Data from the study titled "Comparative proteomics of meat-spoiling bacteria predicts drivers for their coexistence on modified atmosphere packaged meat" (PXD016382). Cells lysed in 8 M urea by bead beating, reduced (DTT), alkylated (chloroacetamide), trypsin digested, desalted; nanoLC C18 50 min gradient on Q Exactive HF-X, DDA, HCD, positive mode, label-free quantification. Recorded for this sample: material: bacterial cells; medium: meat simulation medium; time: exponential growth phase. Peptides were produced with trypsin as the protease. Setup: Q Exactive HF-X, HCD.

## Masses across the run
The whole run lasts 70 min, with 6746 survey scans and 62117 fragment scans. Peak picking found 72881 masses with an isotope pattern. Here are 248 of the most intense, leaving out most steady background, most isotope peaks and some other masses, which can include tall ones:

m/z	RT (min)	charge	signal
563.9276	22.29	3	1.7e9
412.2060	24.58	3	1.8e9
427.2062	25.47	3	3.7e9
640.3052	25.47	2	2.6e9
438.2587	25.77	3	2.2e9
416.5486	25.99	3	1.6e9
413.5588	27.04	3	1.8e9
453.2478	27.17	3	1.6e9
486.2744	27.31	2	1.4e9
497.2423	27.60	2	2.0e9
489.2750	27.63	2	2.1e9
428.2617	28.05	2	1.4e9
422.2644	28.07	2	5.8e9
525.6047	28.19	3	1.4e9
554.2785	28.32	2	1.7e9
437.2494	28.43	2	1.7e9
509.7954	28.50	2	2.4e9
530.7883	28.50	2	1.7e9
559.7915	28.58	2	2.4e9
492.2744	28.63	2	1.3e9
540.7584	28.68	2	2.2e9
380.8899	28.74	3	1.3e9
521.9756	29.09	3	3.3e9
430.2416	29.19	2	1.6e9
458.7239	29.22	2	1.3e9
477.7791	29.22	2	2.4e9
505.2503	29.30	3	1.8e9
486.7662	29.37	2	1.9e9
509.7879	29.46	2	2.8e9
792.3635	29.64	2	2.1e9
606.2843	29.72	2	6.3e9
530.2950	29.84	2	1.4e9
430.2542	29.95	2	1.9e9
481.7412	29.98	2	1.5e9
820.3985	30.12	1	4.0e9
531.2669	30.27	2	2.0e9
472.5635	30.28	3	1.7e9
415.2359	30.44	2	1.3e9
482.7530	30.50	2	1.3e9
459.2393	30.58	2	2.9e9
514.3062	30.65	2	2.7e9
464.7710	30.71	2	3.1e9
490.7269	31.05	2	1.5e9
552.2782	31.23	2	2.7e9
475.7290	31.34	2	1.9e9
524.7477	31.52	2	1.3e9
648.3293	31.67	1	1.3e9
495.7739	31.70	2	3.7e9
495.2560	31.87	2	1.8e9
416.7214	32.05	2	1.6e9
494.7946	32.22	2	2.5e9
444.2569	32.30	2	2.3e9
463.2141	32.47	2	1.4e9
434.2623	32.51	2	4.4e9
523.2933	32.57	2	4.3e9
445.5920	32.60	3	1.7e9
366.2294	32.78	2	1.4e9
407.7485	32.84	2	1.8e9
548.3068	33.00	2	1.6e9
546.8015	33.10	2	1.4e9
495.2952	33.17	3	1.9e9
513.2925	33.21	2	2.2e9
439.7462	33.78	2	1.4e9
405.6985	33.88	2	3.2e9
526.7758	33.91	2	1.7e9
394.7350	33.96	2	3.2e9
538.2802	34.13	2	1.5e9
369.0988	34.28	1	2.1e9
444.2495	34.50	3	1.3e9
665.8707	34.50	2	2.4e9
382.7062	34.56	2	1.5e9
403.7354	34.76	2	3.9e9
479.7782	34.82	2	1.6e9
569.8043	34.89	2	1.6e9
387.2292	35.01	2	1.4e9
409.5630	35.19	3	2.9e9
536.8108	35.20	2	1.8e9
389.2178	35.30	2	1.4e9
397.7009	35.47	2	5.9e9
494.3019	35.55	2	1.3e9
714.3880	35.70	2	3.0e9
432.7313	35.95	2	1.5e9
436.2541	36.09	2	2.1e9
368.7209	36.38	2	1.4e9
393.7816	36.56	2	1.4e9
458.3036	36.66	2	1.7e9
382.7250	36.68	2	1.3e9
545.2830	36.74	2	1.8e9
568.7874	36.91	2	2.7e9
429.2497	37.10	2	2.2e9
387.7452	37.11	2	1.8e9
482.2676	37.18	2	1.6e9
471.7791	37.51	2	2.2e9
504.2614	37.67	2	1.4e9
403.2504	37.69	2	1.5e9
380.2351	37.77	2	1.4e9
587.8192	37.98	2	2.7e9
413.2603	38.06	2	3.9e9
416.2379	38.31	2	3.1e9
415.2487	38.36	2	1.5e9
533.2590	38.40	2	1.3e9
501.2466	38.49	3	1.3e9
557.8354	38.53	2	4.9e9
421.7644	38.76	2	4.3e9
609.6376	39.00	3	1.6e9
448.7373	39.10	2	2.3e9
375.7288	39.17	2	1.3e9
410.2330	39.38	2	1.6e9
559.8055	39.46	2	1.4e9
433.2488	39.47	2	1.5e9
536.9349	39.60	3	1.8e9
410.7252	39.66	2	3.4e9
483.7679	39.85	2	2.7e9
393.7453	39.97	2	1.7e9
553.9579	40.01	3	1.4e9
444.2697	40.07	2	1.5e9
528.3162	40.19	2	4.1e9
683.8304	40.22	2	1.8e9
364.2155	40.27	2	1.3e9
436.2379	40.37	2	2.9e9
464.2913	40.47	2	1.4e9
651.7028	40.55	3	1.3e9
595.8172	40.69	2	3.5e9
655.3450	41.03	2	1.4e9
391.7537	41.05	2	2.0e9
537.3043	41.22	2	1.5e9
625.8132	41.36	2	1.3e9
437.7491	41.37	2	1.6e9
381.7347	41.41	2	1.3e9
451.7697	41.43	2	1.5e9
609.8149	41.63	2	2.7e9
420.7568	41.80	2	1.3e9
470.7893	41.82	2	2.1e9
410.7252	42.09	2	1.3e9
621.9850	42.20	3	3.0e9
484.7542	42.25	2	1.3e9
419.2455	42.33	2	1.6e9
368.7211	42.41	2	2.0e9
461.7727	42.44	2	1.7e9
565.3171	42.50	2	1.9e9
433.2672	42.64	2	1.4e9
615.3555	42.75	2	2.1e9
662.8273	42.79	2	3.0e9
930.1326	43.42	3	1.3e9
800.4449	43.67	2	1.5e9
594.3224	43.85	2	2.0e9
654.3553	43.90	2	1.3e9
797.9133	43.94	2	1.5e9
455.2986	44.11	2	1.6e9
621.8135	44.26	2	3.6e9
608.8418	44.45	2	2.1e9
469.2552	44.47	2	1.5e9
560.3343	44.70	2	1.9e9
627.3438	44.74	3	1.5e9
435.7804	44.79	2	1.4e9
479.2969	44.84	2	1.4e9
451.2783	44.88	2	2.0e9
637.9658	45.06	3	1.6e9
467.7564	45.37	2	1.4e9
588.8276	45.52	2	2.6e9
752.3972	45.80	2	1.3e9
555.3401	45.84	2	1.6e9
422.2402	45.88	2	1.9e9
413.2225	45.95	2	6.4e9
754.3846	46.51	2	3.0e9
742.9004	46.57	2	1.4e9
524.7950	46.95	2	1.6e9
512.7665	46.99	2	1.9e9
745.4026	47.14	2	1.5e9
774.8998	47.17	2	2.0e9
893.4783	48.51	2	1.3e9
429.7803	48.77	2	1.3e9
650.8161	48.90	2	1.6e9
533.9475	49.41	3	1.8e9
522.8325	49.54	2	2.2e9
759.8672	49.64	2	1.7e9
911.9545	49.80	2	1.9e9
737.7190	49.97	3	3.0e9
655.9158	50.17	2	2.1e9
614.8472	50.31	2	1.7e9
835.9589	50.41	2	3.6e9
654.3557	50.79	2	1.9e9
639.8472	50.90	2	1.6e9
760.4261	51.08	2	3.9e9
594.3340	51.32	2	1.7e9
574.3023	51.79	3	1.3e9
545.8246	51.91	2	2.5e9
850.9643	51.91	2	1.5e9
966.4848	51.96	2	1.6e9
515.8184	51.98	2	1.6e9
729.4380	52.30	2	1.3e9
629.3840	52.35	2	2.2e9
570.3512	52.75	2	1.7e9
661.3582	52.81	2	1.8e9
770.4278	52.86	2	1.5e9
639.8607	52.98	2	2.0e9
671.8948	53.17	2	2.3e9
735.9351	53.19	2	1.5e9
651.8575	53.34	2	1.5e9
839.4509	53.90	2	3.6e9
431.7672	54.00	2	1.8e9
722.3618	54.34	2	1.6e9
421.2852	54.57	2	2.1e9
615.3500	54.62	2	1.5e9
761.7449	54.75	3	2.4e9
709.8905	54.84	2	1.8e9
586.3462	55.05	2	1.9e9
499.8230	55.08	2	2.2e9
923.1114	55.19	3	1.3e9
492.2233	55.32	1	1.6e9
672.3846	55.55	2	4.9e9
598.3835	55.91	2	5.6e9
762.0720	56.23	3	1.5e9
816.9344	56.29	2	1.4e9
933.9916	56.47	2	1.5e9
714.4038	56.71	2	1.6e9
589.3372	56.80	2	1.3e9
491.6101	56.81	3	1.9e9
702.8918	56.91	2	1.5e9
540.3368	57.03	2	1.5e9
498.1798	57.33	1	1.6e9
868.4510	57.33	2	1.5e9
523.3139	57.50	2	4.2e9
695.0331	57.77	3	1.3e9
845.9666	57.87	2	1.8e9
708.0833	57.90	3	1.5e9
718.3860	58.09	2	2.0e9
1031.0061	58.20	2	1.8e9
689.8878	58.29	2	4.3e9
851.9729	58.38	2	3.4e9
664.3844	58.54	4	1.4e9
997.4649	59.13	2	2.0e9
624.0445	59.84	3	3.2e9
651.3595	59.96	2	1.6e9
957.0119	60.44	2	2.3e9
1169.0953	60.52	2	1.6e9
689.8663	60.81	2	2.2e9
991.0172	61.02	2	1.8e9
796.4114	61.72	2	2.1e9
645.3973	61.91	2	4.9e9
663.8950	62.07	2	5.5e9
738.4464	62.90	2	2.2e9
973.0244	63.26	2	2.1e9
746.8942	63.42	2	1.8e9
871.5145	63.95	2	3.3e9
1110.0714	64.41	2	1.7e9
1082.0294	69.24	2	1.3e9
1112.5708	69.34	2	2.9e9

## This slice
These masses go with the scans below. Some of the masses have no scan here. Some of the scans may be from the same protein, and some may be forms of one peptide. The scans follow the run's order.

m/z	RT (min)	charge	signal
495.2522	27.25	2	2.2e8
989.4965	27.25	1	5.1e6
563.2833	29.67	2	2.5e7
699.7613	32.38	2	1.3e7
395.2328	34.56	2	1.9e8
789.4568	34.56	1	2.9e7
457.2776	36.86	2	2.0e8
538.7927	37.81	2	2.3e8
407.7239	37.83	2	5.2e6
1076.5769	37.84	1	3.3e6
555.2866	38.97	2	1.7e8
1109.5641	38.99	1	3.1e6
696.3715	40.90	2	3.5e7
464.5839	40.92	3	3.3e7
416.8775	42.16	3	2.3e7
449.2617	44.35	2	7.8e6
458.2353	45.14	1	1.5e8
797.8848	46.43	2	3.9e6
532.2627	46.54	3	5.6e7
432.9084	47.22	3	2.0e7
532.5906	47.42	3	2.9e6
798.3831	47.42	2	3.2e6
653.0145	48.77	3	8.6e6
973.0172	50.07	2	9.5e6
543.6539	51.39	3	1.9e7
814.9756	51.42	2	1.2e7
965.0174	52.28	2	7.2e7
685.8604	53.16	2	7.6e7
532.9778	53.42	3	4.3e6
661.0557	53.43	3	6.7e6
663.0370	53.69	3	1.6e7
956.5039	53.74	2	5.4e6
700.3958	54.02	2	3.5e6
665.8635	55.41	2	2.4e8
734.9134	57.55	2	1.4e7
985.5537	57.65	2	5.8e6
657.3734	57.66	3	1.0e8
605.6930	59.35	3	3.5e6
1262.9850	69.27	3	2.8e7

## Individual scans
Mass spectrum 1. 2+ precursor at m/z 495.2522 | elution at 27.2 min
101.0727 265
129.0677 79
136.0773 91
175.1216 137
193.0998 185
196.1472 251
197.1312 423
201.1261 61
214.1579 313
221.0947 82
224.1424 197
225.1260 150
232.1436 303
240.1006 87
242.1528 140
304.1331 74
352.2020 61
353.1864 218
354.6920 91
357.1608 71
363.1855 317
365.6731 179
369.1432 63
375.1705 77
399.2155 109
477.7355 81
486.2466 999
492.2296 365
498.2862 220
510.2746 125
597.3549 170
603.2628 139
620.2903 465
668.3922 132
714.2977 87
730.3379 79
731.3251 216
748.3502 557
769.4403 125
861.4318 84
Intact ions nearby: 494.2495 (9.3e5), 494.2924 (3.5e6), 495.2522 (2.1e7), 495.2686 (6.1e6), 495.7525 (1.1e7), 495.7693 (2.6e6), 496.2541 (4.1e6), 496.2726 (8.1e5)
Identified fragments:
a_1	101.0727
y_1	175.1216
a_2	214.1579
b_2-18	224.1424
b_2-17	225.1260
y_2	232.1436
b_2	242.1528
b_3-18	352.2020
b_3-17	353.1864
y_3	363.1855
y_6-18(2+)	365.6731
p-18(2+)	486.2466
y_4	492.2296
y_5-17	603.2628
y_5	620.2903
y_6-18	730.3379
y_6-17	731.3251
y_6	748.3502
y_7	861.4318
Putative peptide: QLQQEMGR
Match probability: 99%
Protein: Quaternary amine transport ATP-binding protein (MX635_04485, A0AAW8RDE6)

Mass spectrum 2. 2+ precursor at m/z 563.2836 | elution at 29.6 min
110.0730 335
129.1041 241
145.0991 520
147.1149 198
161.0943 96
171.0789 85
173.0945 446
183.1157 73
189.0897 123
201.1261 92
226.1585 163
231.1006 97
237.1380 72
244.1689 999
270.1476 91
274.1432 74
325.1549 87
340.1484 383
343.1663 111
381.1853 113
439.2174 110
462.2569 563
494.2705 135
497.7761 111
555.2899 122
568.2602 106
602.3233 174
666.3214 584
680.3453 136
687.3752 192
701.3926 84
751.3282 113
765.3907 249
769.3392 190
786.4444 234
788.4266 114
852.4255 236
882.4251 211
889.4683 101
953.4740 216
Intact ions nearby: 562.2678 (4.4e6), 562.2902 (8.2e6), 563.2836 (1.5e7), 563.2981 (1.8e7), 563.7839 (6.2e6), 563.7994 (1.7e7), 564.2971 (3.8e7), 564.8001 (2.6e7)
Identified fragments:
y_1-18	129.1041
a_2	145.0991
y_1	147.1149
b_2	173.0945
b_3	274.1432
y_6-17(2+)	325.1549
b_4-18	343.1663
y_3	381.1853
y_4	494.2705
y_6-64	602.3233
y_6	666.3214
y_7-64	701.3926
y_7	765.3907
y_8-64	788.4266
y_8	852.4255
y_9-64	889.4683
y_9	953.4740
Putative peptide: TATSVGDIM[Oxidation]SK
Match probability: 99%
Protein: Quaternary amine transport ATP-binding protein (MX635_04485, A0AAW8RDE6)

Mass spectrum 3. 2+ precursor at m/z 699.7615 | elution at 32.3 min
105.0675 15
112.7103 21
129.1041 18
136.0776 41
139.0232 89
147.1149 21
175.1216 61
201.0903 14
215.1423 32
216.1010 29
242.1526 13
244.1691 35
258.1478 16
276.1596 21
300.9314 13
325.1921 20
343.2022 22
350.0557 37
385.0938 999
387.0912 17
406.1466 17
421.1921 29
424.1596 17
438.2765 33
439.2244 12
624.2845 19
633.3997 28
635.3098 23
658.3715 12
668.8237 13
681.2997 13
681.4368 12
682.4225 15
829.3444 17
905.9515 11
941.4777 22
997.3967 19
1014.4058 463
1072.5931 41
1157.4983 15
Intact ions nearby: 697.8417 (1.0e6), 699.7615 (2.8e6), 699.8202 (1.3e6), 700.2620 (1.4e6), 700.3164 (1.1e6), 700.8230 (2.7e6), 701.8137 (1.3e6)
Identified fragments: -
Putative peptide: not identified

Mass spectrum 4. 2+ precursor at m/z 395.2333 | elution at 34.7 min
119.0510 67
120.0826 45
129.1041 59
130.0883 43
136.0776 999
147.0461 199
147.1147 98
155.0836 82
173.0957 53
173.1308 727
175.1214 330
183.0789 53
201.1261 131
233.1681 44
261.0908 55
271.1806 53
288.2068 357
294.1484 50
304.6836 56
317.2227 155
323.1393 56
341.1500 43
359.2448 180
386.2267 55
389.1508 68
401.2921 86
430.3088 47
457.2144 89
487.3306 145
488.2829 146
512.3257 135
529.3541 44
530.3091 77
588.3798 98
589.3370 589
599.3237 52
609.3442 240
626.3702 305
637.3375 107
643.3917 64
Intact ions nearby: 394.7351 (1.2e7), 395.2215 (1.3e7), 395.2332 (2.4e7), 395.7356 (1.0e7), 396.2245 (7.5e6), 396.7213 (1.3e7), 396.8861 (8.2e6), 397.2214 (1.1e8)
Identified fragments:
a_2	173.1308
y_1	175.1214
b_2	201.1261
y_2-17	271.1806
y_2	288.2068
y_3	359.2448
p-18(2+)	386.2267
y_5	589.3370
Putative peptide: SLTEAIR
Match probability: 98%
Protein: Quaternary amine transport ATP-binding protein (MX635_04485, A0AAW8RDE6)
Probable second peptide in the scan: EATGLGLK (2+), giving y_1 147.1147, y_3 317.2227, y_4 430.3088, y_5 487.3306, y_6 588.3798

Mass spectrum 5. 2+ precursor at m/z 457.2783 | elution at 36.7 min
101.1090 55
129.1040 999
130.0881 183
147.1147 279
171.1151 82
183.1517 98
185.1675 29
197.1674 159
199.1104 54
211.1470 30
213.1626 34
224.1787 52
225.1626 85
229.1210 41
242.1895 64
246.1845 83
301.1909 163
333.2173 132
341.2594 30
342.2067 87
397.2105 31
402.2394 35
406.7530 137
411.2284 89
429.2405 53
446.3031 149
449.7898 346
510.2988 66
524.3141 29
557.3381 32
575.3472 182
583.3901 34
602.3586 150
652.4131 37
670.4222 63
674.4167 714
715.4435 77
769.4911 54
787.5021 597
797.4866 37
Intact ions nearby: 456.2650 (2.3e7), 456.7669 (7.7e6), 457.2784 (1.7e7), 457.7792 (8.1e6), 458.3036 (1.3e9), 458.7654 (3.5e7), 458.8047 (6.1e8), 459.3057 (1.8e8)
Identified fragments:
immonium K	101.1090
y_1-18	129.1040
y_1-17	130.0881
y_1	147.1147
a_2	171.1151
b_2	199.1104
y_3	301.1909
y_4	402.2394
y_8(2+)	406.7530
y_6	602.3586
y_7	715.4435
Putative peptide: TPISITPGK
Match probability: 99%
Protein: Quaternary amine transport ATP-binding protein (MX635_04485, A0AAW8RDE6)

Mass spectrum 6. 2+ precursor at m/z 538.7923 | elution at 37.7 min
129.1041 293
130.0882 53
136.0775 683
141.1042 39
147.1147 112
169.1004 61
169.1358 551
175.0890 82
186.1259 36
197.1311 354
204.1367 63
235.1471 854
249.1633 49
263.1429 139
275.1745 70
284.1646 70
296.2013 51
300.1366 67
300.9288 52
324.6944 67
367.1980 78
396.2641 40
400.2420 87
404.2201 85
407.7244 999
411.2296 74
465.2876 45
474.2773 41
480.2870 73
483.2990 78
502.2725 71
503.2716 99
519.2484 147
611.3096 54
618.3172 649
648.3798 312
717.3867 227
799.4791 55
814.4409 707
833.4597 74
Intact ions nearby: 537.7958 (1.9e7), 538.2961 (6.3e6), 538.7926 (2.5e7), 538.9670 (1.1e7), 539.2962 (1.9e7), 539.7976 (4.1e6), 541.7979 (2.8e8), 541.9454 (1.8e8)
Identified fragments:
y_1-18	129.1041
y_1-17	130.0882
immonium Y	136.0775
y_1	147.1147
internal-VP-28	169.1358
y_2-18	186.1259
internal-VP	197.1311
y_2	204.1367
a_2	235.1471
b_2	263.1429
y_3	275.1745
internal-VPV	296.2013
y_4	404.2201
y_8(2+)	407.7244
internal-PVVD	411.2296
y_5	519.2484
internal-PVVDEA	611.3096
y_6	618.3172
y_7	717.3867
y_8	814.4409
Putative peptide: YVPVVDEAGK
Match probability: 99%
Protein: Quaternary amine transport ATP-binding protein (MX635_04485, A0AAW8RDE6)

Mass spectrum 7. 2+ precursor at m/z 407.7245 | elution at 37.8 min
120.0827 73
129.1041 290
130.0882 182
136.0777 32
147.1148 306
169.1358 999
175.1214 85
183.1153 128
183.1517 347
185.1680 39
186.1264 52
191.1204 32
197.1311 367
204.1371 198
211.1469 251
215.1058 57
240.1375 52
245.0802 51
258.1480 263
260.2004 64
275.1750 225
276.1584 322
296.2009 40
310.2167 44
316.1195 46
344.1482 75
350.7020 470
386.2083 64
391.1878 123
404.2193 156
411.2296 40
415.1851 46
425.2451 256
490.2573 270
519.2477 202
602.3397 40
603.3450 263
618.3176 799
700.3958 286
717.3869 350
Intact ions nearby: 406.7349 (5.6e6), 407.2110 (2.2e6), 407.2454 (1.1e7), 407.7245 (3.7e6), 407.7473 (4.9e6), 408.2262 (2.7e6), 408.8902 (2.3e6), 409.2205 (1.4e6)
Against scan 6, this peptide measures about 262.14 Da lighter. The two peak together, so the shorter may have broken off the longer in the ion source. Shared peaks include that scan's y_1, y_2, y_3, y_4, y_5, y_6 and y_7.
Identified fragments:
y_1-18	129.1041
y_1-17	130.0882
y_1	147.1148
a_2	169.1358
y_2-18	186.1264
b_2	197.1311
y_2	204.1371
internal-VD	215.1058
internal-DE	245.0802
y_3-17	258.1480
y_3	275.1750
b_3	296.2009
internal-DEA	316.1195
internal-VDE	344.1482
y_4-18	386.2083
y_4	404.2193
b_4	411.2296
internal-VDEA	415.1851
y_5	519.2477
y_6	618.3176
y_7	717.3869
Putative peptide: PVVDEAGK
Match probability: 99%
Protein: Quaternary amine transport ATP-binding protein (MX635_04485, A0AAW8RDE6)

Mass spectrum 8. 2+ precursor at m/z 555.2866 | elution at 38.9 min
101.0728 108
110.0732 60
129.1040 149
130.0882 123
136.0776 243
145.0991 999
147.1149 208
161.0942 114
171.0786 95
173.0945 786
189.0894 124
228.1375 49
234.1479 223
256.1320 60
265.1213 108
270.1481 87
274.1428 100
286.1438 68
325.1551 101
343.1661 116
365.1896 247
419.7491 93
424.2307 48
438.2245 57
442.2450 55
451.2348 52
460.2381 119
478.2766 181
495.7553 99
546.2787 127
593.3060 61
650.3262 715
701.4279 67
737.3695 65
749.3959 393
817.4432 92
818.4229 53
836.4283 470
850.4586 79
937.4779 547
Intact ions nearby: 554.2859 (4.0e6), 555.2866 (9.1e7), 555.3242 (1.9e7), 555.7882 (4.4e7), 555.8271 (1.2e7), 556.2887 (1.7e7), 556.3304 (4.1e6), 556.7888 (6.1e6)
Relative to scan 2, this peptide measures about 15.99 Da lighter. Recurring here: that scan's b_2, b_3 and y_1. Moved by the same mass: scan 2's y_3 to 365.1896, y_4 to 478.2766, y_6 to 650.3262, y_7 to 749.3959, y_8 to 836.4283.
Identified fragments:
y_1-18	129.1040
y_1-17	130.0882
a_2	145.0991
y_1	147.1149
internal-TS-28	161.0942
internal-TS-18	171.0786
b_2	173.0945
internal-TS	189.0894
y_2	234.1479
b_3-18	256.1320
b_3	274.1428
internal-GDI	286.1438
b_4-18	343.1661
y_3	365.1896
y_4	478.2766
y_10-18(2+)	495.7553
p-18(2+)	546.2787
y_5	593.3060
y_6	650.3262
y_7	749.3959
y_8-18	818.4229
y_8	836.4283
y_9	937.4779
Putative peptide: TATSVGDIMSK
Match probability: 99%
Protein: Quaternary amine transport ATP-binding protein (MX635_04485, A0AAW8RDE6)

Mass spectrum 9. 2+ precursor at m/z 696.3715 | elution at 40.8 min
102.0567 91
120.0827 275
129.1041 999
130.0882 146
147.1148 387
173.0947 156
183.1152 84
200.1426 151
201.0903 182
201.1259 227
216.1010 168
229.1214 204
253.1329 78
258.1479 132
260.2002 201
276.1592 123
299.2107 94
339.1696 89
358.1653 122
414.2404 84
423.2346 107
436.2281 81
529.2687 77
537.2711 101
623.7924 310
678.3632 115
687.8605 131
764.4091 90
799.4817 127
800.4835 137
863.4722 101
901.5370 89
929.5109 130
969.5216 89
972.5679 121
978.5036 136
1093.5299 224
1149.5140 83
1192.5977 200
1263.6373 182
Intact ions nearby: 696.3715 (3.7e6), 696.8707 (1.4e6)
Identified fragments:
immonium E	102.0567
immonium F	120.0827
y_1-18	129.1041
y_1-17	130.0882
y_1	147.1148
b_2-17	183.1152
b_2	200.1426
y_2-18	258.1479
y_2	276.1592
b_3	299.2107
b_4	414.2404
y_7-18(2+)	423.2346
b_5	529.2687
y_4	537.2711
p-17(2+)	687.8605
y_6	764.4091
y_7	863.4722
b_9	969.5216
y_8	978.5036
y_9	1093.5299
y_10	1192.5977
y_11	1263.6373
Putative peptide: KAVDDVNLNFEK
Match probability: 99%
Protein: Quaternary amine transport ATP-binding protein (MX635_04485, A0AAW8RDE6)

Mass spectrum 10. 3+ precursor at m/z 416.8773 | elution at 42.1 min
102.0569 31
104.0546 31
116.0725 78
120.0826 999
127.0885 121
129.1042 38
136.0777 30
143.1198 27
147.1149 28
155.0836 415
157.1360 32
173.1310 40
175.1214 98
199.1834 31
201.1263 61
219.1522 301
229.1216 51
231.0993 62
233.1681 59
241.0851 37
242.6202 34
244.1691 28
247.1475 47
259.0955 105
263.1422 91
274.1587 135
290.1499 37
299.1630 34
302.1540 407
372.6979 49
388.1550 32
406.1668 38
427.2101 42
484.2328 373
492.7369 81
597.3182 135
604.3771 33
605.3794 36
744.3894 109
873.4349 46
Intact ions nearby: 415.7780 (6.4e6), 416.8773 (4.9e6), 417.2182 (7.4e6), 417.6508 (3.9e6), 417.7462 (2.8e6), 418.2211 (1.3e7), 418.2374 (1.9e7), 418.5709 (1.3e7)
Identified fragments:
immonium E	102.0569
immonium F	120.0826
y_1	175.1214
internal-VE-28	201.1263
a_2	219.1522
internal-VE	229.1216
internal-EE-28	231.0993
internal-EE-18	241.0851
y_4(2+)	242.6202
b_2	247.1475
internal-EE	259.0955
y_2	290.1499
y_5(2+)	299.1630
y_6(2+)	372.6979
internal-EEF-18	388.1550
internal-EEF	406.1668
y_3	427.2101
y_4	484.2328
y_8-18(2+)	492.7369
y_5	597.3182
y_6	744.3894
y_7	873.4349
Putative peptide: FVEEFIGHDR
Match probability: 99%
Protein: Quaternary amine transport ATP-binding protein (MX635_04485, A0AAW8RDE6)

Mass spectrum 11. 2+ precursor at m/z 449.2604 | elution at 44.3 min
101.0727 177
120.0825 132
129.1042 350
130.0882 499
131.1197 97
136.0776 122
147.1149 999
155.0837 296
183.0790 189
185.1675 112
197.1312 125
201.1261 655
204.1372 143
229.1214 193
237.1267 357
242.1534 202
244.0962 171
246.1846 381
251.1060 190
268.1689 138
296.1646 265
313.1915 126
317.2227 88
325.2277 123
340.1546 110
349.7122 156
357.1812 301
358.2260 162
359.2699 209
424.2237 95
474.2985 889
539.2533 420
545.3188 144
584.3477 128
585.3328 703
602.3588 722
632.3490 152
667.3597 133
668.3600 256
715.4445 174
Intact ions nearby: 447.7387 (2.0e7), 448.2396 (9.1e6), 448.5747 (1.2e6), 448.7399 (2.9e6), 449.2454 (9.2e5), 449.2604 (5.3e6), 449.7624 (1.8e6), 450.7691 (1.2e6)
Identified fragments:
immonium Q	101.0727
y_1-18	129.1042
y_1-17	130.0882
y_1	147.1149
a_2	155.0837
b_2	183.0790
internal-DL-28	201.1261
internal-DL	229.1214
internal-LQ	242.1534
internal-QD	244.0962
y_2	246.1846
a_3	268.1689
b_3	296.1646
internal-ALQ	313.1915
y_6-17(2+)	349.7122
internal-LQD	357.1812
y_6(2+)	358.2260
y_3	359.2699
b_4	424.2237
y_4	474.2985
b_5	539.2533
y_5-18	584.3477
y_5-17	585.3328
y_5	602.3588
y_6	715.4445
Putative peptide: [Glu->pyro-Glu]-EALQDLVK
Match probability: 75%
Runners-up: something unlisted (confidence 25%)
Protein: Quaternary amine transport ATP-binding protein (MX635_04485, A0AAW8RDE6), if the peptide is right

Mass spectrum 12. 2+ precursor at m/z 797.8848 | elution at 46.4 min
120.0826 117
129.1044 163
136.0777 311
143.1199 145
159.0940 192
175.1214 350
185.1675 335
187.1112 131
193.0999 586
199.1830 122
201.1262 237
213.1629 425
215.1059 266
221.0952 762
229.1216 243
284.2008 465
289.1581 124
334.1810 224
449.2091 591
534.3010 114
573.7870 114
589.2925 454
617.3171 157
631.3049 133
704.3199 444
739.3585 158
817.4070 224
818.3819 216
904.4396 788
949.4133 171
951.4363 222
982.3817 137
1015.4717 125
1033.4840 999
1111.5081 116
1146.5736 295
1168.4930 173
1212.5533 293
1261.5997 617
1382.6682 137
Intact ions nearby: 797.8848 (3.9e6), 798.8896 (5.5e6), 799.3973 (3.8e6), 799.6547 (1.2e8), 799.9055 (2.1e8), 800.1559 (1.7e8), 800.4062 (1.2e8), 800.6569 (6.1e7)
Identified fragments:
immonium Y	136.0777
y_1	175.1214
a_2	193.0999
internal-SI	201.1262
b_2	221.0952
internal-ID	229.1216
b_3	334.1810
b_4	449.2091
y_9(2+)	573.7870
y_4	589.2925
y_10(2+)	631.3049
y_5	704.3199
y_6	817.4070
y_7	904.4396
y_8-18	1015.4717
y_8	1033.4840
y_9	1146.5736
y_10	1261.5997
Putative peptide: GYIDIESIDYNHR
Match probability: 90%
Protein: Quaternary amine transport ATP-binding protein (MX635_04485, A0AAW8RDE6)

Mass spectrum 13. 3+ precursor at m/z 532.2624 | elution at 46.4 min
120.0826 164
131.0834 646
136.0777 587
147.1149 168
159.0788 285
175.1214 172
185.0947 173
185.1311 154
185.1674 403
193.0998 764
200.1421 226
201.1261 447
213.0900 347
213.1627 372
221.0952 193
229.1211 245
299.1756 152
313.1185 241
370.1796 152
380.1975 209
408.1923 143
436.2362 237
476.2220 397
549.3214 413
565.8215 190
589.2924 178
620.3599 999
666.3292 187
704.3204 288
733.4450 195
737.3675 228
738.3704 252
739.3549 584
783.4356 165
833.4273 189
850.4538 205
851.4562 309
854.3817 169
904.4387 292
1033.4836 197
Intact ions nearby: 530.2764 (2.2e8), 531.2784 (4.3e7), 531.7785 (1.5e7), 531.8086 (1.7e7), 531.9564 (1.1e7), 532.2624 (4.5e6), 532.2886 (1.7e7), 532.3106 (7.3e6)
The same neutral mass as scan 12, at another charge and at about the same time. Recurring here: scan 12's b_2, y_1, y_4, y_5, y_7 and y_8.
Identified fragments:
immonium Y	136.0777
y_1	175.1214
a_2	193.0998
b_2	221.0952
y_4	589.2924
y_5	704.3204
y_7	904.4387
y_8	1033.4836
Putative peptide: GYIDIESIDYNHR
Match probability: 99%
Protein: Quaternary amine transport ATP-binding protein (MX635_04485, A0AAW8RDE6)
Probable second peptide in the scan: EGGSIALNFR (2+), giving y_3 436.2362, y_4 549.3214, y_5 620.3599, y_6 733.4450

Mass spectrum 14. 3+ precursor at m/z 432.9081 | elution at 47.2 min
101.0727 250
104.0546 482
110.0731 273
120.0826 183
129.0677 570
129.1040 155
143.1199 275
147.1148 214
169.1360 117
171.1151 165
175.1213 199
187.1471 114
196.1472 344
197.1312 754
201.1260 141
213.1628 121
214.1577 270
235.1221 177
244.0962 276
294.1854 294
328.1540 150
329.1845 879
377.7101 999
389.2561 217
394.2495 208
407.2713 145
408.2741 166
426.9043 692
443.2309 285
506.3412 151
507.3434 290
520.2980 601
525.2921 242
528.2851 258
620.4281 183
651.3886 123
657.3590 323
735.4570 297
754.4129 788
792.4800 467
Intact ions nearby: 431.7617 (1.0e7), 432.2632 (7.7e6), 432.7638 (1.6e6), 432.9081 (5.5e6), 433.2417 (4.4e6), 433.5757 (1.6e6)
Identified fragments:
a_1	101.0727
immonium M	104.0546
immonium H	110.0731
internal-IG-28	143.1199
internal-IG	171.1151
y_1	175.1213
a_2	214.1577
internal-PH	235.1221
y_5(2+)	329.1845
y_6(2+)	377.7101
y_3	389.2561
b_4-18	394.2495
p-18(3+)	426.9043
y_7(2+)	443.2309
y_4	520.2980
b_5-18	525.2921
y_9(2+)	528.2851
y_5	657.3590
y_6	754.4129
Putative peptide: QIGLMPHMTIR
Match probability: 99%
Protein: Quaternary amine transport ATP-binding protein (MX635_04485, A0AAW8RDE6)

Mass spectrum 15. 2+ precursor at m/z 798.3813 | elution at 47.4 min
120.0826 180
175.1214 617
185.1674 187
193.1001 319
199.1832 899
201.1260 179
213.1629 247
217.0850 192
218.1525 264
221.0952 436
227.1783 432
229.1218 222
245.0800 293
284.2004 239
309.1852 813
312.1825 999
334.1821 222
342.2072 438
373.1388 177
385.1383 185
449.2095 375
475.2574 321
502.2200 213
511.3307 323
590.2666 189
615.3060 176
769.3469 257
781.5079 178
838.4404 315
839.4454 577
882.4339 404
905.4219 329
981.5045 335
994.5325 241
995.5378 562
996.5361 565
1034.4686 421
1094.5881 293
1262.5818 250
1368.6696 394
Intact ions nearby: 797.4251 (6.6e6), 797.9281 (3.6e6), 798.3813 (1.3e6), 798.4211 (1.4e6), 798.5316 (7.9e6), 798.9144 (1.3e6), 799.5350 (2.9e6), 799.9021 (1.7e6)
Against scan 13, this peptide measures about 0.98 Da heavier. Recurring here: scan 13's b_2 and y_1. Moved by the same mass: that scan's y_7 to 905.4219, y_8 to 1034.4686.
Identified fragments:
y_1	175.1214
a_2	193.1001
b_2	221.0952
y_2	312.1825
b_3	334.1821
internal-IDI	342.2072
b_4	449.2095
y_7	905.4219
y_8	1034.4686
y_10	1262.5818
Putative peptide: GYIDIESIDYN[Deamidated]HR
Match probability: 98%
Protein: Quaternary amine transport ATP-binding protein (MX635_04485, A0AAW8RDE6)

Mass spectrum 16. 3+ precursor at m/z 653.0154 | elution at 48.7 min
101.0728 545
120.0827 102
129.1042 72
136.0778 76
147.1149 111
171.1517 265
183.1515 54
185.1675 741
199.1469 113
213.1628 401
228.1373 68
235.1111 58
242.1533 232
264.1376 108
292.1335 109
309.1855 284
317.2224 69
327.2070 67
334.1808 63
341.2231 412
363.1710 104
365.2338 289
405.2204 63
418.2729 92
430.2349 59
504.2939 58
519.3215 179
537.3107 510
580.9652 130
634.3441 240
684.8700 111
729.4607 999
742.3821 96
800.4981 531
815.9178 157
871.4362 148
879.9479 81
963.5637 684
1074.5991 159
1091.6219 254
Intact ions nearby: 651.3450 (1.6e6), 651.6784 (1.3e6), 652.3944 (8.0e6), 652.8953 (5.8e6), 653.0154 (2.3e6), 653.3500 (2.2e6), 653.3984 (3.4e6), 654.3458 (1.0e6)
Identified fragments:
immonium Q	101.0728
immonium F	120.0827
y_1-18	129.1042
y_1	147.1149
a_2	171.1517
b_2	199.1469
b_3	327.2070
y_4	430.2349
y_11(2+)	634.3441
y_12(2+)	684.8700
y_13(2+)	742.3821
y_14(2+)	815.9178
y_15-17(2+)	871.4362
y_15(2+)	879.9479
Putative peptide: VVQFDTPDNILREPADK
Match probability: 90%
Protein: Quaternary amine transport ATP-binding protein (MX635_04485, A0AAW8RDE6)

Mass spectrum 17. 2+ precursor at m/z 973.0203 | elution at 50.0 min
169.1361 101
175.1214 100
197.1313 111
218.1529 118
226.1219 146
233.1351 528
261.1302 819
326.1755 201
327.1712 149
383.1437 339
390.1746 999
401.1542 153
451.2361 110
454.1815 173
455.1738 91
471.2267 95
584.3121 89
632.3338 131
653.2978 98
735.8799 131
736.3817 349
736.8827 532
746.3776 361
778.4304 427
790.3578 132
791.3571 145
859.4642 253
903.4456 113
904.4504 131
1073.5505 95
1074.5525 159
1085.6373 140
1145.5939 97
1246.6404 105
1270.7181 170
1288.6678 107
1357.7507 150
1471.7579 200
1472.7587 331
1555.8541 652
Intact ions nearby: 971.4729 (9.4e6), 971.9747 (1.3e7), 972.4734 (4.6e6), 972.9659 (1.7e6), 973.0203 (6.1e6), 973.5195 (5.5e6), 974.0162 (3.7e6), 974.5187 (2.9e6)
Identified fragments:
b_2-64	197.1313
y_2	218.1529
a_2	233.1351
b_2	261.1302
b_3-64	326.1755
b_3	390.1746
internal-PTSGQ	471.2267
internal-PTSGQI	584.3121
y_6	632.3338
y_7	746.3776
y_15(2+)	778.4304
y_8	859.4642
y_10	1085.6373
y_12	1270.7181
y_13	1357.7507
y_15	1555.8541
Putative peptide: M[Oxidation]IEPTSGQILINGEDIAK
Match probability: 90%
Protein: Quaternary amine transport ATP-binding protein (MX635_04485, A0AAW8RDE6)

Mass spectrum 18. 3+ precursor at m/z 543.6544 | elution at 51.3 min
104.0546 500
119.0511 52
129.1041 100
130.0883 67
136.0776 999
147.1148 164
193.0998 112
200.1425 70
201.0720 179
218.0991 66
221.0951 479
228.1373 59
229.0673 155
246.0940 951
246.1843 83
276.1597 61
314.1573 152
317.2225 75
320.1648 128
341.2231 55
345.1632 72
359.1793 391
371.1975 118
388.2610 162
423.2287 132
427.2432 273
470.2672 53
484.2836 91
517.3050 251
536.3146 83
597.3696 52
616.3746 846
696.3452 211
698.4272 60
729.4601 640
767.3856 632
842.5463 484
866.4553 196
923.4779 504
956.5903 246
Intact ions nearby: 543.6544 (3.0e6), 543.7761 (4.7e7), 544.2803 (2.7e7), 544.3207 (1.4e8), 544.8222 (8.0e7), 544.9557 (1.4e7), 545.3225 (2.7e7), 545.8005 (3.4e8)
Identified fragments:
y_1-17	130.0883
y_1	147.1148
b_3	371.1975
y_6	616.3746
b_6	698.4272
Putative peptide: RVDTLLVTDDAGILK
Match probability: 90%
Protein: Quaternary amine transport ATP-binding protein (MX635_04485, A0AAW8RDE6)

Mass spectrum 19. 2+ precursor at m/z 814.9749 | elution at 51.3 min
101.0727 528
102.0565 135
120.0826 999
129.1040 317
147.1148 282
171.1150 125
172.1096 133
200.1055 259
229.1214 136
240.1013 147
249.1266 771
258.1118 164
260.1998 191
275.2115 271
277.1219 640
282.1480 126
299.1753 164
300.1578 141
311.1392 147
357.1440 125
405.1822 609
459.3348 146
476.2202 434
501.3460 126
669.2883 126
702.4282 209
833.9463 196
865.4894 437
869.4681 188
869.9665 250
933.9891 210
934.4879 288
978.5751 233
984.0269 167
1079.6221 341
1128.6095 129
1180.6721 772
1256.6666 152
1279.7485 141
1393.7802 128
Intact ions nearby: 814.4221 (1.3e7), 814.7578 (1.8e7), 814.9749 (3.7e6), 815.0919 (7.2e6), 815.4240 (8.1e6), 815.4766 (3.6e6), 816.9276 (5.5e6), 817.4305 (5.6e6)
Identified fragments:
y_1-18	129.1040
y_1	147.1148
y_2	260.1998
y_5	501.3460
b_10	1128.6095
b_12	1256.6666
Putative peptide: RVDTLLVTDDAGILK
Match probability: 90%
Protein: Quaternary amine transport ATP-binding protein (MX635_04485, A0AAW8RDE6)

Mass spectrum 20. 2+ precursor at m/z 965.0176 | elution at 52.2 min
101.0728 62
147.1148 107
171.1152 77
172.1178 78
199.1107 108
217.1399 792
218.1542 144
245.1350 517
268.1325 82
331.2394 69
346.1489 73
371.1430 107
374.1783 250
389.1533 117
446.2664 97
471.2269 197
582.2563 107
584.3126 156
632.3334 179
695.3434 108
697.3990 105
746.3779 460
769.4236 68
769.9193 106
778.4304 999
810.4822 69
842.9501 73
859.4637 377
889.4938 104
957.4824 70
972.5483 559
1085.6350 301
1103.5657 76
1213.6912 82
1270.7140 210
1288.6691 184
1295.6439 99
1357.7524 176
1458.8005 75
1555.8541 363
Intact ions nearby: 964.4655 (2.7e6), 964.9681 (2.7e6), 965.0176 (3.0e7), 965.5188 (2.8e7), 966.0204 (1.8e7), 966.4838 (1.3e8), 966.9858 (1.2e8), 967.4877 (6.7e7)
Against scan 17, the neutral mass is about 16.01 Da lighter. Recurring here: that scan's y_6, y_7, y_8, y_10, y_12, y_13, y_15 and y_15(2+). Shifted by that mass: that scan's b_3 to 374.1783.
Identified fragments:
immonium Q	101.0728
y_1	147.1148
internal-PT-28	171.1152
internal-PT	199.1107
a_2	217.1399
y_2	218.1542
b_2	245.1350
y_3	331.2394
b_3	374.1783
y_4	446.2664
internal-PTSGQ	471.2269
internal-PTSGQI	584.3126
y_6	632.3334
y_7	746.3779
y_15-18(2+)	769.4236
y_15-17(2+)	769.9193
y_15(2+)	778.4304
y_16(2+)	842.9501
y_8	859.4637
b_9	957.4824
y_9	972.5483
y_10	1085.6350
y_11	1213.6912
y_12	1270.7140
y_13	1357.7524
y_14	1458.8005
y_15	1555.8541
Putative peptide: MIEPTSGQILINGEDIAK
Match probability: 99%
Protein: Quaternary amine transport ATP-binding protein (MX635_04485, A0AAW8RDE6)

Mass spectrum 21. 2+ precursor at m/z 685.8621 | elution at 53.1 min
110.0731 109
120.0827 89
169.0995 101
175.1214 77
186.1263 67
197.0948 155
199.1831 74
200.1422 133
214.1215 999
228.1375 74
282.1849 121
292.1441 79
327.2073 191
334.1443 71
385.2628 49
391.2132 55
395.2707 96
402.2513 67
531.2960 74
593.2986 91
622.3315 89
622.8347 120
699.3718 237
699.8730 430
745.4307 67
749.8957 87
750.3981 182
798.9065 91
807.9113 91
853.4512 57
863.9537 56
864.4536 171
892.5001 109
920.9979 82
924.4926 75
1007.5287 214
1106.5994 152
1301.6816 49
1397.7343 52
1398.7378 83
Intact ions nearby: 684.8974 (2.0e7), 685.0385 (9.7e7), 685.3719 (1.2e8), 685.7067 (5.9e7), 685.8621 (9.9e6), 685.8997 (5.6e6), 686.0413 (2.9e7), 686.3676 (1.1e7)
Identified fragments:
immonium F	120.0827
b_3	334.1443
y_7	593.2986
y_9	853.4512
y_10	924.4926
Putative peptide: GEFIAFIGTSGSGK
Match probability: 90%
Protein: Quaternary amine transport ATP-binding protein (MX635_04485, A0AAW8RDE6)

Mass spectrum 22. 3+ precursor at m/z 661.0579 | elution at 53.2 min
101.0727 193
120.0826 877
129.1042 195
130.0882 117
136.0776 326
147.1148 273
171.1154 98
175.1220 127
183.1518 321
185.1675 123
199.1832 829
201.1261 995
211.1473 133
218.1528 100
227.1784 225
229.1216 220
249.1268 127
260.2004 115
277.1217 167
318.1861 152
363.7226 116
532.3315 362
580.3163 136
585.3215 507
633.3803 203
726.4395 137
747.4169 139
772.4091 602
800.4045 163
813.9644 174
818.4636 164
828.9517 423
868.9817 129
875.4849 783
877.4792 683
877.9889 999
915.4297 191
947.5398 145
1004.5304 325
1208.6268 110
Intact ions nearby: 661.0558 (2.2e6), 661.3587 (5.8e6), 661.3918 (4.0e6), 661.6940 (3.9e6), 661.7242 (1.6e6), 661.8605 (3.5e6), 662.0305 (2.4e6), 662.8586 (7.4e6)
Identified fragments:
immonium Q	101.0727
y_1-18	129.1042
y_1-17	130.0882
y_1	147.1148
a_2	199.1832
b_2	227.1784
y_2	260.2004
y_6	747.4169
y_14(2+)	813.9644
y_15-18(2+)	868.9817
y_15(2+)	877.9889
y_8	947.5398
Putative peptide: LIQARPNIQTVEQVMLK
Match probability: 90%
Protein: Quaternary amine transport ATP-binding protein (MX635_04485, A0AAW8RDE6)
Probable second peptide in the scan: LGFEGGQTPLFR (2+), giving b_2 171.1154, y_1 175.1220, b_3 318.1861, y_4 532.3315, y_5 633.3803, y_7 818.4636, y_8 875.4849, y_9 1004.5304, y_11 1208.6268

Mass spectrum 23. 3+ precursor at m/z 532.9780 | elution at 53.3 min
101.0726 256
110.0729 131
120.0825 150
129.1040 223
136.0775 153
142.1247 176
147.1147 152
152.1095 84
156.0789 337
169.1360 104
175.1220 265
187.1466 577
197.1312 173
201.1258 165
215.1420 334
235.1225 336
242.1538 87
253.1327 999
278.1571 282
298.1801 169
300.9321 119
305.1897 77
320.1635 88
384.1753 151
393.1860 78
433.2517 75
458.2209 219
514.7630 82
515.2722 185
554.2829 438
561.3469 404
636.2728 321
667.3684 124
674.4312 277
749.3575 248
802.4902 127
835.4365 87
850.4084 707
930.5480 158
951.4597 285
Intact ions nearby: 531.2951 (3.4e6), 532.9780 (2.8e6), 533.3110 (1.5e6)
Identified fragments:
immonium Q	101.0726
immonium H	110.0729
immonium Y	136.0775
y_1	156.0789
y_2-18	235.1225
y_2	253.1327
internal-GYV	320.1635
y_3	384.1753
internal-IGYV	433.2517
y_5	554.2829
b_5	561.3469
y_6	667.3684
b_6	674.4312
b_7	802.4902
b_8	930.5480
Putative peptide: KIGYVIQQIGLMPH
Match probability: 99%
Protein: Quaternary amine transport ATP-binding protein (MX635_04485, A0AAW8RDE6)

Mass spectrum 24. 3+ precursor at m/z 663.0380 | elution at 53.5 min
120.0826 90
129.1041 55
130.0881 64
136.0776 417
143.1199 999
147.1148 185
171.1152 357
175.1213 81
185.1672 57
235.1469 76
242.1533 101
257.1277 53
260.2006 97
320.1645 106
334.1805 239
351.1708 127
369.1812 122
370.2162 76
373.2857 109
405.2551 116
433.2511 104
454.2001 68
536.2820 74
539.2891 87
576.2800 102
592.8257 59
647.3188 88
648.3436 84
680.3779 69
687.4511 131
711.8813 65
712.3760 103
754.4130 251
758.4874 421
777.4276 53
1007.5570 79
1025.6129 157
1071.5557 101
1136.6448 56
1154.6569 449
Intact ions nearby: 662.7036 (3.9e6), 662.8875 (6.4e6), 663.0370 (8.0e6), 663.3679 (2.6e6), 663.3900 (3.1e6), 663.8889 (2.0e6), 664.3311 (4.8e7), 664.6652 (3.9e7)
Identified fragments:
immonium Y	136.0776
a_2	143.1199
b_2	171.1152
y_1	175.1213
internal-IQ	242.1533
internal-QQ	257.1277
internal-GYV	320.1645
b_3	334.1805
internal-IQQ	370.2162
a_4	405.2551
b_4	433.2511
y_9(2+)	536.2820
y_10(2+)	592.8257
y_11-17(2+)	648.3436
y_12-18(2+)	711.8813
y_12-17(2+)	712.3760
y_6	754.4130
y_13(2+)	777.4276
y_9-64	1007.5570
y_9	1071.5557
Putative peptide: IGYVIQQIGLM[Oxidation]PHMTIR picked at isotope +1
Match probability: 90%
Protein: Quaternary amine transport ATP-binding protein (MX635_04485, A0AAW8RDE6)

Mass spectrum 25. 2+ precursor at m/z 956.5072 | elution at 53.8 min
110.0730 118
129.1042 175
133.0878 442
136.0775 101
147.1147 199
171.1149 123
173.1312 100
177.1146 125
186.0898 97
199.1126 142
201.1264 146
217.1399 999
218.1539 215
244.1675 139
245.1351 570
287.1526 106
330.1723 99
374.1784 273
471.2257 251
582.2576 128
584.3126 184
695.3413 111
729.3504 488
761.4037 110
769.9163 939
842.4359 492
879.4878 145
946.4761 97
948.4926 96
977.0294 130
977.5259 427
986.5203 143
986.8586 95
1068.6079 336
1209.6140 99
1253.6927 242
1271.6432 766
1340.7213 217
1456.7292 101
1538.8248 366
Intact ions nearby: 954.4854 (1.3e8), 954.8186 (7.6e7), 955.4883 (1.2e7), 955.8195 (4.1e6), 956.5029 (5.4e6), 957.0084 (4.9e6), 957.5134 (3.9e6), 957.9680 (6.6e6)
Against scan 20, the neutral mass is about 17.02 Da lighter. The peaks in common include scan 20's b_2, b_3, y_1 and y_2. Moved by the same mass: that scan's y_7 to 729.3504, y_8 to 842.4359, y_10 to 1068.6079, y_12 to 1253.6927, y_13 to 1340.7213.
Identified fragments:
y_1-18	129.1042
y_1	147.1147
internal-GQ	186.0898
y_2-17	201.1264
a_2	217.1399
y_2	218.1539
b_2	245.1351
b_3	374.1784
internal-PTSGQ	471.2257
internal-PTSGQI	584.3126
y_7	729.3504
y_15-17(2+)	761.4037
y_15(2+)	769.9163
y_8	842.4359
y_10	1068.6079
y_12	1253.6927
y_13	1340.7213
y_15	1538.8248
Putative peptide: MIEPTSGQILIN[Ammonia-loss]GEDIAK
Match probability: 70%
Runners-up: something unlisted (confidence 30%)
Protein: Quaternary amine transport ATP-binding protein (MX635_04485, A0AAW8RDE6), if the peptide is right

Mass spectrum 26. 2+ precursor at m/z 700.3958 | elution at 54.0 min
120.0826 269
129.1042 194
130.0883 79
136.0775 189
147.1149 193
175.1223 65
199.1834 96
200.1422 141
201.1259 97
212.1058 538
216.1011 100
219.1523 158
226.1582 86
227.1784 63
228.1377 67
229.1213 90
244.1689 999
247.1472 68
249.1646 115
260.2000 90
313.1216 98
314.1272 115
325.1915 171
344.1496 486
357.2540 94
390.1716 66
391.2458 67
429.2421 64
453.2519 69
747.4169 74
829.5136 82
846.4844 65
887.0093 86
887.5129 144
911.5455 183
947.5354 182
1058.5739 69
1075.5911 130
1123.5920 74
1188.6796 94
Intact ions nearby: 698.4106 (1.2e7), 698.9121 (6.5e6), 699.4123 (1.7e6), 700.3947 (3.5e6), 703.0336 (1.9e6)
Against scan 22, the neutral mass is about 581.37 Da lighter. The peaks in common include that scan's y_1, y_2, y_6 and y_8.
Identified fragments:
y_1-18	129.1042
y_1-17	130.0883
y_1	147.1149
b_2	212.1058
y_2	260.2000
b_3	325.1915
y_3	391.2458
b_4	453.2519
y_6	747.4169
y_7	846.4844
y_8	947.5354
y_9-17	1058.5739
y_9	1075.5911
y_10	1188.6796
Putative peptide: PNIQTVEQVMLK
Match probability: 99%
Protein: Quaternary amine transport ATP-binding protein (MX635_04485, A0AAW8RDE6)

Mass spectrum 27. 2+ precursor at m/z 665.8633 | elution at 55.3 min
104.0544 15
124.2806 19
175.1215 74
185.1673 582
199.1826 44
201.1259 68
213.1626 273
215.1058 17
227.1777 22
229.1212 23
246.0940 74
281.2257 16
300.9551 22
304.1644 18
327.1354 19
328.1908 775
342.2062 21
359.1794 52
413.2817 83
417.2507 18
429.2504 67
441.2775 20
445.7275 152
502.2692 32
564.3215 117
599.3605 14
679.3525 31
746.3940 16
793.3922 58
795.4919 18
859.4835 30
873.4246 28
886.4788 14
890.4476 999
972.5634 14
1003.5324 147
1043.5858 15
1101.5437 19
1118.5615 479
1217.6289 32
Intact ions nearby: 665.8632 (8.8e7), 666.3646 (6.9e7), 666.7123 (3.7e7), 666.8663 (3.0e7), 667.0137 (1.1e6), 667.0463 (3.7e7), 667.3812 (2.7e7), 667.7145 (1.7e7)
Identified fragments:
y_1	175.1215
a_2	185.1673
internal-DL-28	201.1259
b_2	213.1626
internal-VD	215.1058
internal-DL	229.1212
y_2	304.1644
internal-PND	327.1354
b_3	328.1908
a_4	413.2817
y_3	417.2507
b_4	441.2775
y_7(2+)	445.7275
y_8(2+)	502.2692
y_4	564.3215
y_5	679.3525
y_6	793.3922
y_7-17	873.4246
y_7	890.4476
y_8	1003.5324
y_9-17	1101.5437
y_9	1118.5615
y_10	1217.6289
Putative peptide: LVDLPNDFLER
Match probability: 99%
Protein: Quaternary amine transport ATP-binding protein (MX635_04485, A0AAW8RDE6)

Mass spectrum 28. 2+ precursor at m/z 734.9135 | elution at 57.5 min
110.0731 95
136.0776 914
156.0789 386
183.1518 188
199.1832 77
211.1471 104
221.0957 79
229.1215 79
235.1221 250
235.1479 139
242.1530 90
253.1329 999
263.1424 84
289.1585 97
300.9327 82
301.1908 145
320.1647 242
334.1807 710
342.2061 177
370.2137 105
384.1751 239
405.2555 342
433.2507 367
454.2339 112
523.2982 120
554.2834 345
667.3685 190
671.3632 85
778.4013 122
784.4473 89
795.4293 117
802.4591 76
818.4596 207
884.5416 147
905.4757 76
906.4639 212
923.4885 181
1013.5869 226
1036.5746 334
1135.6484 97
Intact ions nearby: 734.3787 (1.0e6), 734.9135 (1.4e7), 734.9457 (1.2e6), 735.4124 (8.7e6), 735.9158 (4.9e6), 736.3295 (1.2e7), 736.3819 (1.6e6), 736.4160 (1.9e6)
Relative to scan 23, the neutral mass is about 128.10 Da lighter. The peaks in common include scan 23's y_1, y_2, y_3, y_5 and y_6. Shifted by that mass: scan 23's b_5 to 433.2507 (b_4 here), b_8 to 802.4591 (b_7 here).
Identified fragments:
immonium H	110.0731
immonium Y	136.0776
y_1	156.0789
internal-GY	221.0957
y_2-18	235.1221
internal-YV-28	235.1479
internal-IQ	242.1530
y_2	253.1329
internal-YV	263.1424
internal-GYV	320.1647
b_3	334.1807
internal-IQQ	370.2137
y_3	384.1751
a_4	405.2555
b_4	433.2507
y_5	554.2834
y_6	667.3685
y_7-17	778.4013
b_7-18	784.4473
y_7	795.4293
b_7	802.4591
y_8-17	906.4639
y_8	923.4885
y_9	1036.5746
y_10	1135.6484
Putative peptide: IGYVIQQIGLMPH
Match probability: 99%
Protein: Quaternary amine transport ATP-binding protein (MX635_04485, A0AAW8RDE6)

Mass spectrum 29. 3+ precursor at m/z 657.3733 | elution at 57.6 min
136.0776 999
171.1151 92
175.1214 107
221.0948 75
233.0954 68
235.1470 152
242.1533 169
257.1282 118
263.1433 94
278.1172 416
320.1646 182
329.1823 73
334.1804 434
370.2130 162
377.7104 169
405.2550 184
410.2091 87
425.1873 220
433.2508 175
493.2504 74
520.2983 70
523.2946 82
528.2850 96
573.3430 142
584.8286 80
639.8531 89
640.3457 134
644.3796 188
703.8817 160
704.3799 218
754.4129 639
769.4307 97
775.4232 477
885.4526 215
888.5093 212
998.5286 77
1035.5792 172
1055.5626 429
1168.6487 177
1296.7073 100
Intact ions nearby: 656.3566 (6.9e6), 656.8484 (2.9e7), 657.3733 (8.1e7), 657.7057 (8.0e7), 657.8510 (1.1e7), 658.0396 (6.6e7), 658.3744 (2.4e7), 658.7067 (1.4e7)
Compared with scan 28, the neutral mass is about 501.29 Da heavier. The peaks in common include that scan's b_3 and b_4. Shifted by that mass: scan 28's y_2 to 754.4129 (y_6 here), y_3 to 885.4526 (y_7 here), y_5 to 1055.5626 (y_9 here), y_6 to 1168.6487 (y_10 here), y_7 to 1296.7073 (y_11 here).
Identified fragments:
immonium Y	136.0776
b_2	171.1151
y_1	175.1214
internal-GY	221.0948
internal-YV-28	235.1470
internal-IQ	242.1533
internal-QQ	257.1282
internal-YV	263.1433
internal-GYV	320.1646
y_5(2+)	329.1823
b_3	334.1804
internal-IQQ	370.2130
y_6(2+)	377.7104
a_4	405.2550
b_4	433.2508
y_4	520.2983
y_9(2+)	528.2850
y_10(2+)	584.8286
y_11-18(2+)	639.8531
y_11-17(2+)	640.3457
y_12-18(2+)	703.8817
y_12-17(2+)	704.3799
y_6	754.4129
y_13(2+)	769.4307
y_7	885.4526
y_9	1055.5626
y_10	1168.6487
y_11	1296.7073
Putative peptide: IGYVIQQIGLMPHMTIR
Match probability: 99%
Protein: Quaternary amine transport ATP-binding protein (MX635_04485, A0AAW8RDE6)
Probable second peptide in the scan: YNFIMAGLVER (2+), giving b_2 278.1172, b_3 425.1873, y_5 573.3430, y_6 644.3796, y_7 775.4232, y_8 888.5093, y_9 1035.5792

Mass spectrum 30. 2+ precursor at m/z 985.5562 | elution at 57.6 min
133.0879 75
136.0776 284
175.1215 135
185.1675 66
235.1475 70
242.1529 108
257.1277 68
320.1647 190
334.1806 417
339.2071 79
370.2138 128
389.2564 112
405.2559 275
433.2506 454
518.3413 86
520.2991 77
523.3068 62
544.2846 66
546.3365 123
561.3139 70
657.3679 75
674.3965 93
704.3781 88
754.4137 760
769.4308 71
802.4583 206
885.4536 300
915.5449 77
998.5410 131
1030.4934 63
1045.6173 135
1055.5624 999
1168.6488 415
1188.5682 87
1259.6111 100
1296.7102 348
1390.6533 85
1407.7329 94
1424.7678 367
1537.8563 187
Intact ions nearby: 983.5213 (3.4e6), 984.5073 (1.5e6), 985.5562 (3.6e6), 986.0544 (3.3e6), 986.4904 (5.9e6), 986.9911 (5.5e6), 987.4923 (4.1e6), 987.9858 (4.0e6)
The same neutral mass as scan 29, at another charge and at about the same time. Shared peaks include scan 29's y_1, y_4, y_6, y_7, y_9, y_10, y_11 and y_13(2+).
Identified fragments:
immonium Y	136.0776
y_1	175.1215
internal-IQ	242.1529
internal-QQ	257.1277
internal-GYV	320.1647
b_3	334.1806
internal-IQQ	370.2138
y_3	389.2564
a_4	405.2559
b_4	433.2506
a_5	518.3413
y_4	520.2991
b_5	546.3365
b_6-17	657.3679
b_6	674.3965
y_12-17(2+)	704.3781
y_6	754.4137
y_13(2+)	769.4308
b_7	802.4583
y_7	885.4536
b_8	915.5449
y_8	998.5410
y_9	1055.5624
y_10	1168.6488
y_11	1296.7102
y_12-17	1407.7329
y_12	1424.7678
y_13	1537.8563
Putative peptide: IGYVIQQIGLMPHMTIR
Match probability: 99%
Protein: Quaternary amine transport ATP-binding protein (MX635_04485, A0AAW8RDE6)

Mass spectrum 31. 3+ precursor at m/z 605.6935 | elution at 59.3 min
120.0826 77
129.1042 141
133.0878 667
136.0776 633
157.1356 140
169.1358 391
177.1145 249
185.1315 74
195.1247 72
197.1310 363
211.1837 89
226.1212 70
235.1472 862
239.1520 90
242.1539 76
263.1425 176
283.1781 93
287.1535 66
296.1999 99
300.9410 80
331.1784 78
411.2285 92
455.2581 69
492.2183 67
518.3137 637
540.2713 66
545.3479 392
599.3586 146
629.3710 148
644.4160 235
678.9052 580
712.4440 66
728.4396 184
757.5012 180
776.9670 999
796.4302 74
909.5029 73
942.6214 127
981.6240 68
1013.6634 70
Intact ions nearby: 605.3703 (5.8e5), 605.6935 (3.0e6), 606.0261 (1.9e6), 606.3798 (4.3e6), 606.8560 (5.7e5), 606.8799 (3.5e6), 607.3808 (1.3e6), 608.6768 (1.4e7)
Compared with scan 6, the neutral mass is about 738.49 Da heavier. Shared peaks include that scan's b_2. Shifted by that mass, divided by the ion's charge: scan 6's y_2 to 942.6214 (y_9 here), y_3 to 1013.6634 (y_10 here), y_8(2+) to 776.9670 (y_15(2+) here).
Identified fragments:
immonium Y	136.0776
internal-VP-28	169.1358
internal-VP	197.1310
a_2	235.1472
b_2	263.1425
internal-VPV	296.1999
internal-PVVD	411.2285
y_15(3+)	518.3137
internal-PVVDE	540.2713
y_5	545.3479
y_12(2+)	629.3710
y_6	644.4160
y_13(2+)	678.9052
y_14(2+)	728.4396
y_7	757.5012
y_15(2+)	776.9670
y_9	942.6214
y_10	1013.6634
Putative peptide: YVPVVDEAGKLVGIVTR
Match probability: 99%
Protein: Quaternary amine transport ATP-binding protein (MX635_04485, A0AAW8RDE6)

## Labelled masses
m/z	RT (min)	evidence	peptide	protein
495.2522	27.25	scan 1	QLQQEMGR	Quaternary amine transport ATP-binding protein (A0AAW8RDE6)
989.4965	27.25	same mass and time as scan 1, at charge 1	QLQQEMGR	Quaternary amine transport ATP-binding protein (A0AAW8RDE6)
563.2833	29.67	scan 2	TATSVGDIM[Oxidation]SK	Quaternary amine transport ATP-binding protein (A0AAW8RDE6)
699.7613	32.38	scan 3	unlabelled	-
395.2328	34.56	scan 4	SLTEAIR	Quaternary amine transport ATP-binding protein (A0AAW8RDE6)
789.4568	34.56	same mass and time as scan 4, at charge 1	SLTEAIR	Quaternary amine transport ATP-binding protein (A0AAW8RDE6)
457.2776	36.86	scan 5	TPISITPGK	Quaternary amine transport ATP-binding protein (A0AAW8RDE6)
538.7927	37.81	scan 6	YVPVVDEAGK	Quaternary amine transport ATP-binding protein (A0AAW8RDE6)
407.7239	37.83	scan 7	PVVDEAGK	Quaternary amine transport ATP-binding protein (A0AAW8RDE6)
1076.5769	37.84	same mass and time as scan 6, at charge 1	YVPVVDEAGK	Quaternary amine transport ATP-binding protein (A0AAW8RDE6)
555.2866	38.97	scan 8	TATSVGDIMSK	Quaternary amine transport ATP-binding protein (A0AAW8RDE6)
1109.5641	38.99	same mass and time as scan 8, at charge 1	TATSVGDIMSK	Quaternary amine transport ATP-binding protein (A0AAW8RDE6)
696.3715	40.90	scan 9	KAVDDVNLNFEK	Quaternary amine transport ATP-binding protein (A0AAW8RDE6)
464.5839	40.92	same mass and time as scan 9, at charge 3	KAVDDVNLNFEK	Quaternary amine transport ATP-binding protein (A0AAW8RDE6)
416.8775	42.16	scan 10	FVEEFIGHDR	Quaternary amine transport ATP-binding protein (A0AAW8RDE6)
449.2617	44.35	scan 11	[Glu->pyro-Glu]-EALQDLVK (uncertain)	Quaternary amine transport ATP-binding protein (A0AAW8RDE6), if the peptide is right
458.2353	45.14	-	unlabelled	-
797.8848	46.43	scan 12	GYIDIESIDYNHR	Quaternary amine transport ATP-binding protein (A0AAW8RDE6)
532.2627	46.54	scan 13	GYIDIESIDYNHR	Quaternary amine transport ATP-binding protein (A0AAW8RDE6)
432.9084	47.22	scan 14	QIGLMPHMTIR	Quaternary amine transport ATP-binding protein (A0AAW8RDE6)
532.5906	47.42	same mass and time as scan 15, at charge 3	GYIDIESIDYN[Deamidated]HR	Quaternary amine transport ATP-binding protein (A0AAW8RDE6)
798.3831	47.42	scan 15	GYIDIESIDYN[Deamidated]HR	Quaternary amine transport ATP-binding protein (A0AAW8RDE6)
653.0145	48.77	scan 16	VVQFDTPDNILREPADK	Quaternary amine transport ATP-binding protein (A0AAW8RDE6)
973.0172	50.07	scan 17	M[Oxidation]IEPTSGQILINGEDIAK	Quaternary amine transport ATP-binding protein (A0AAW8RDE6)
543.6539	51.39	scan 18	RVDTLLVTDDAGILK	Quaternary amine transport ATP-binding protein (A0AAW8RDE6)
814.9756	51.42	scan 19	RVDTLLVTDDAGILK	Quaternary amine transport ATP-binding protein (A0AAW8RDE6)
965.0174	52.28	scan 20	MIEPTSGQILINGEDIAK	Quaternary amine transport ATP-binding protein (A0AAW8RDE6)
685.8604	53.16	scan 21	GEFIAFIGTSGSGK	Quaternary amine transport ATP-binding protein (A0AAW8RDE6)
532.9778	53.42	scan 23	KIGYVIQQIGLMPH	Quaternary amine transport ATP-binding protein (A0AAW8RDE6)
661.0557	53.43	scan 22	LIQARPNIQTVEQVMLK	Quaternary amine transport ATP-binding protein (A0AAW8RDE6)
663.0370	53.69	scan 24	IGYVIQQIGLM[Oxidation]PHMTIR picked at isotope +1	Quaternary amine transport ATP-binding protein (A0AAW8RDE6)
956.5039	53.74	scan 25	MIEPTSGQILIN[Ammonia-loss]GEDIAK (uncertain)	Quaternary amine transport ATP-binding protein (A0AAW8RDE6), if the peptide is right
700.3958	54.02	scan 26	PNIQTVEQVMLK	Quaternary amine transport ATP-binding protein (A0AAW8RDE6)
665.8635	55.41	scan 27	LVDLPNDFLER	Quaternary amine transport ATP-binding protein (A0AAW8RDE6)
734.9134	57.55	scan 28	IGYVIQQIGLMPH	Quaternary amine transport ATP-binding protein (A0AAW8RDE6)
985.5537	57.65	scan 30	IGYVIQQIGLMPHMTIR	Quaternary amine transport ATP-binding protein (A0AAW8RDE6)
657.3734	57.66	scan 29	IGYVIQQIGLMPHMTIR	Quaternary amine transport ATP-binding protein (A0AAW8RDE6)
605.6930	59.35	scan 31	YVPVVDEAGKLVGIVTR	Quaternary amine transport ATP-binding protein (A0AAW8RDE6)
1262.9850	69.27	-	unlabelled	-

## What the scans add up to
- Scans 1, 2, 4, 5, 6, 7, 8, 9, 10, 12, 13, 14, 15, 16, 17, 18, 19, 20, 21, 22, 23, 24, 26, 27, 28, 29, 30 and 31: 21 peptides of Quaternary amine transport ATP-binding protein (MX635_04485, A0AAW8RDE6). These scans cover residues 16-41, 51-68, 77-94, 121-131, 180-187, 214-273, 279-317 and 342-358 of its 393 residues. Scans 11 and 25 may belong here too.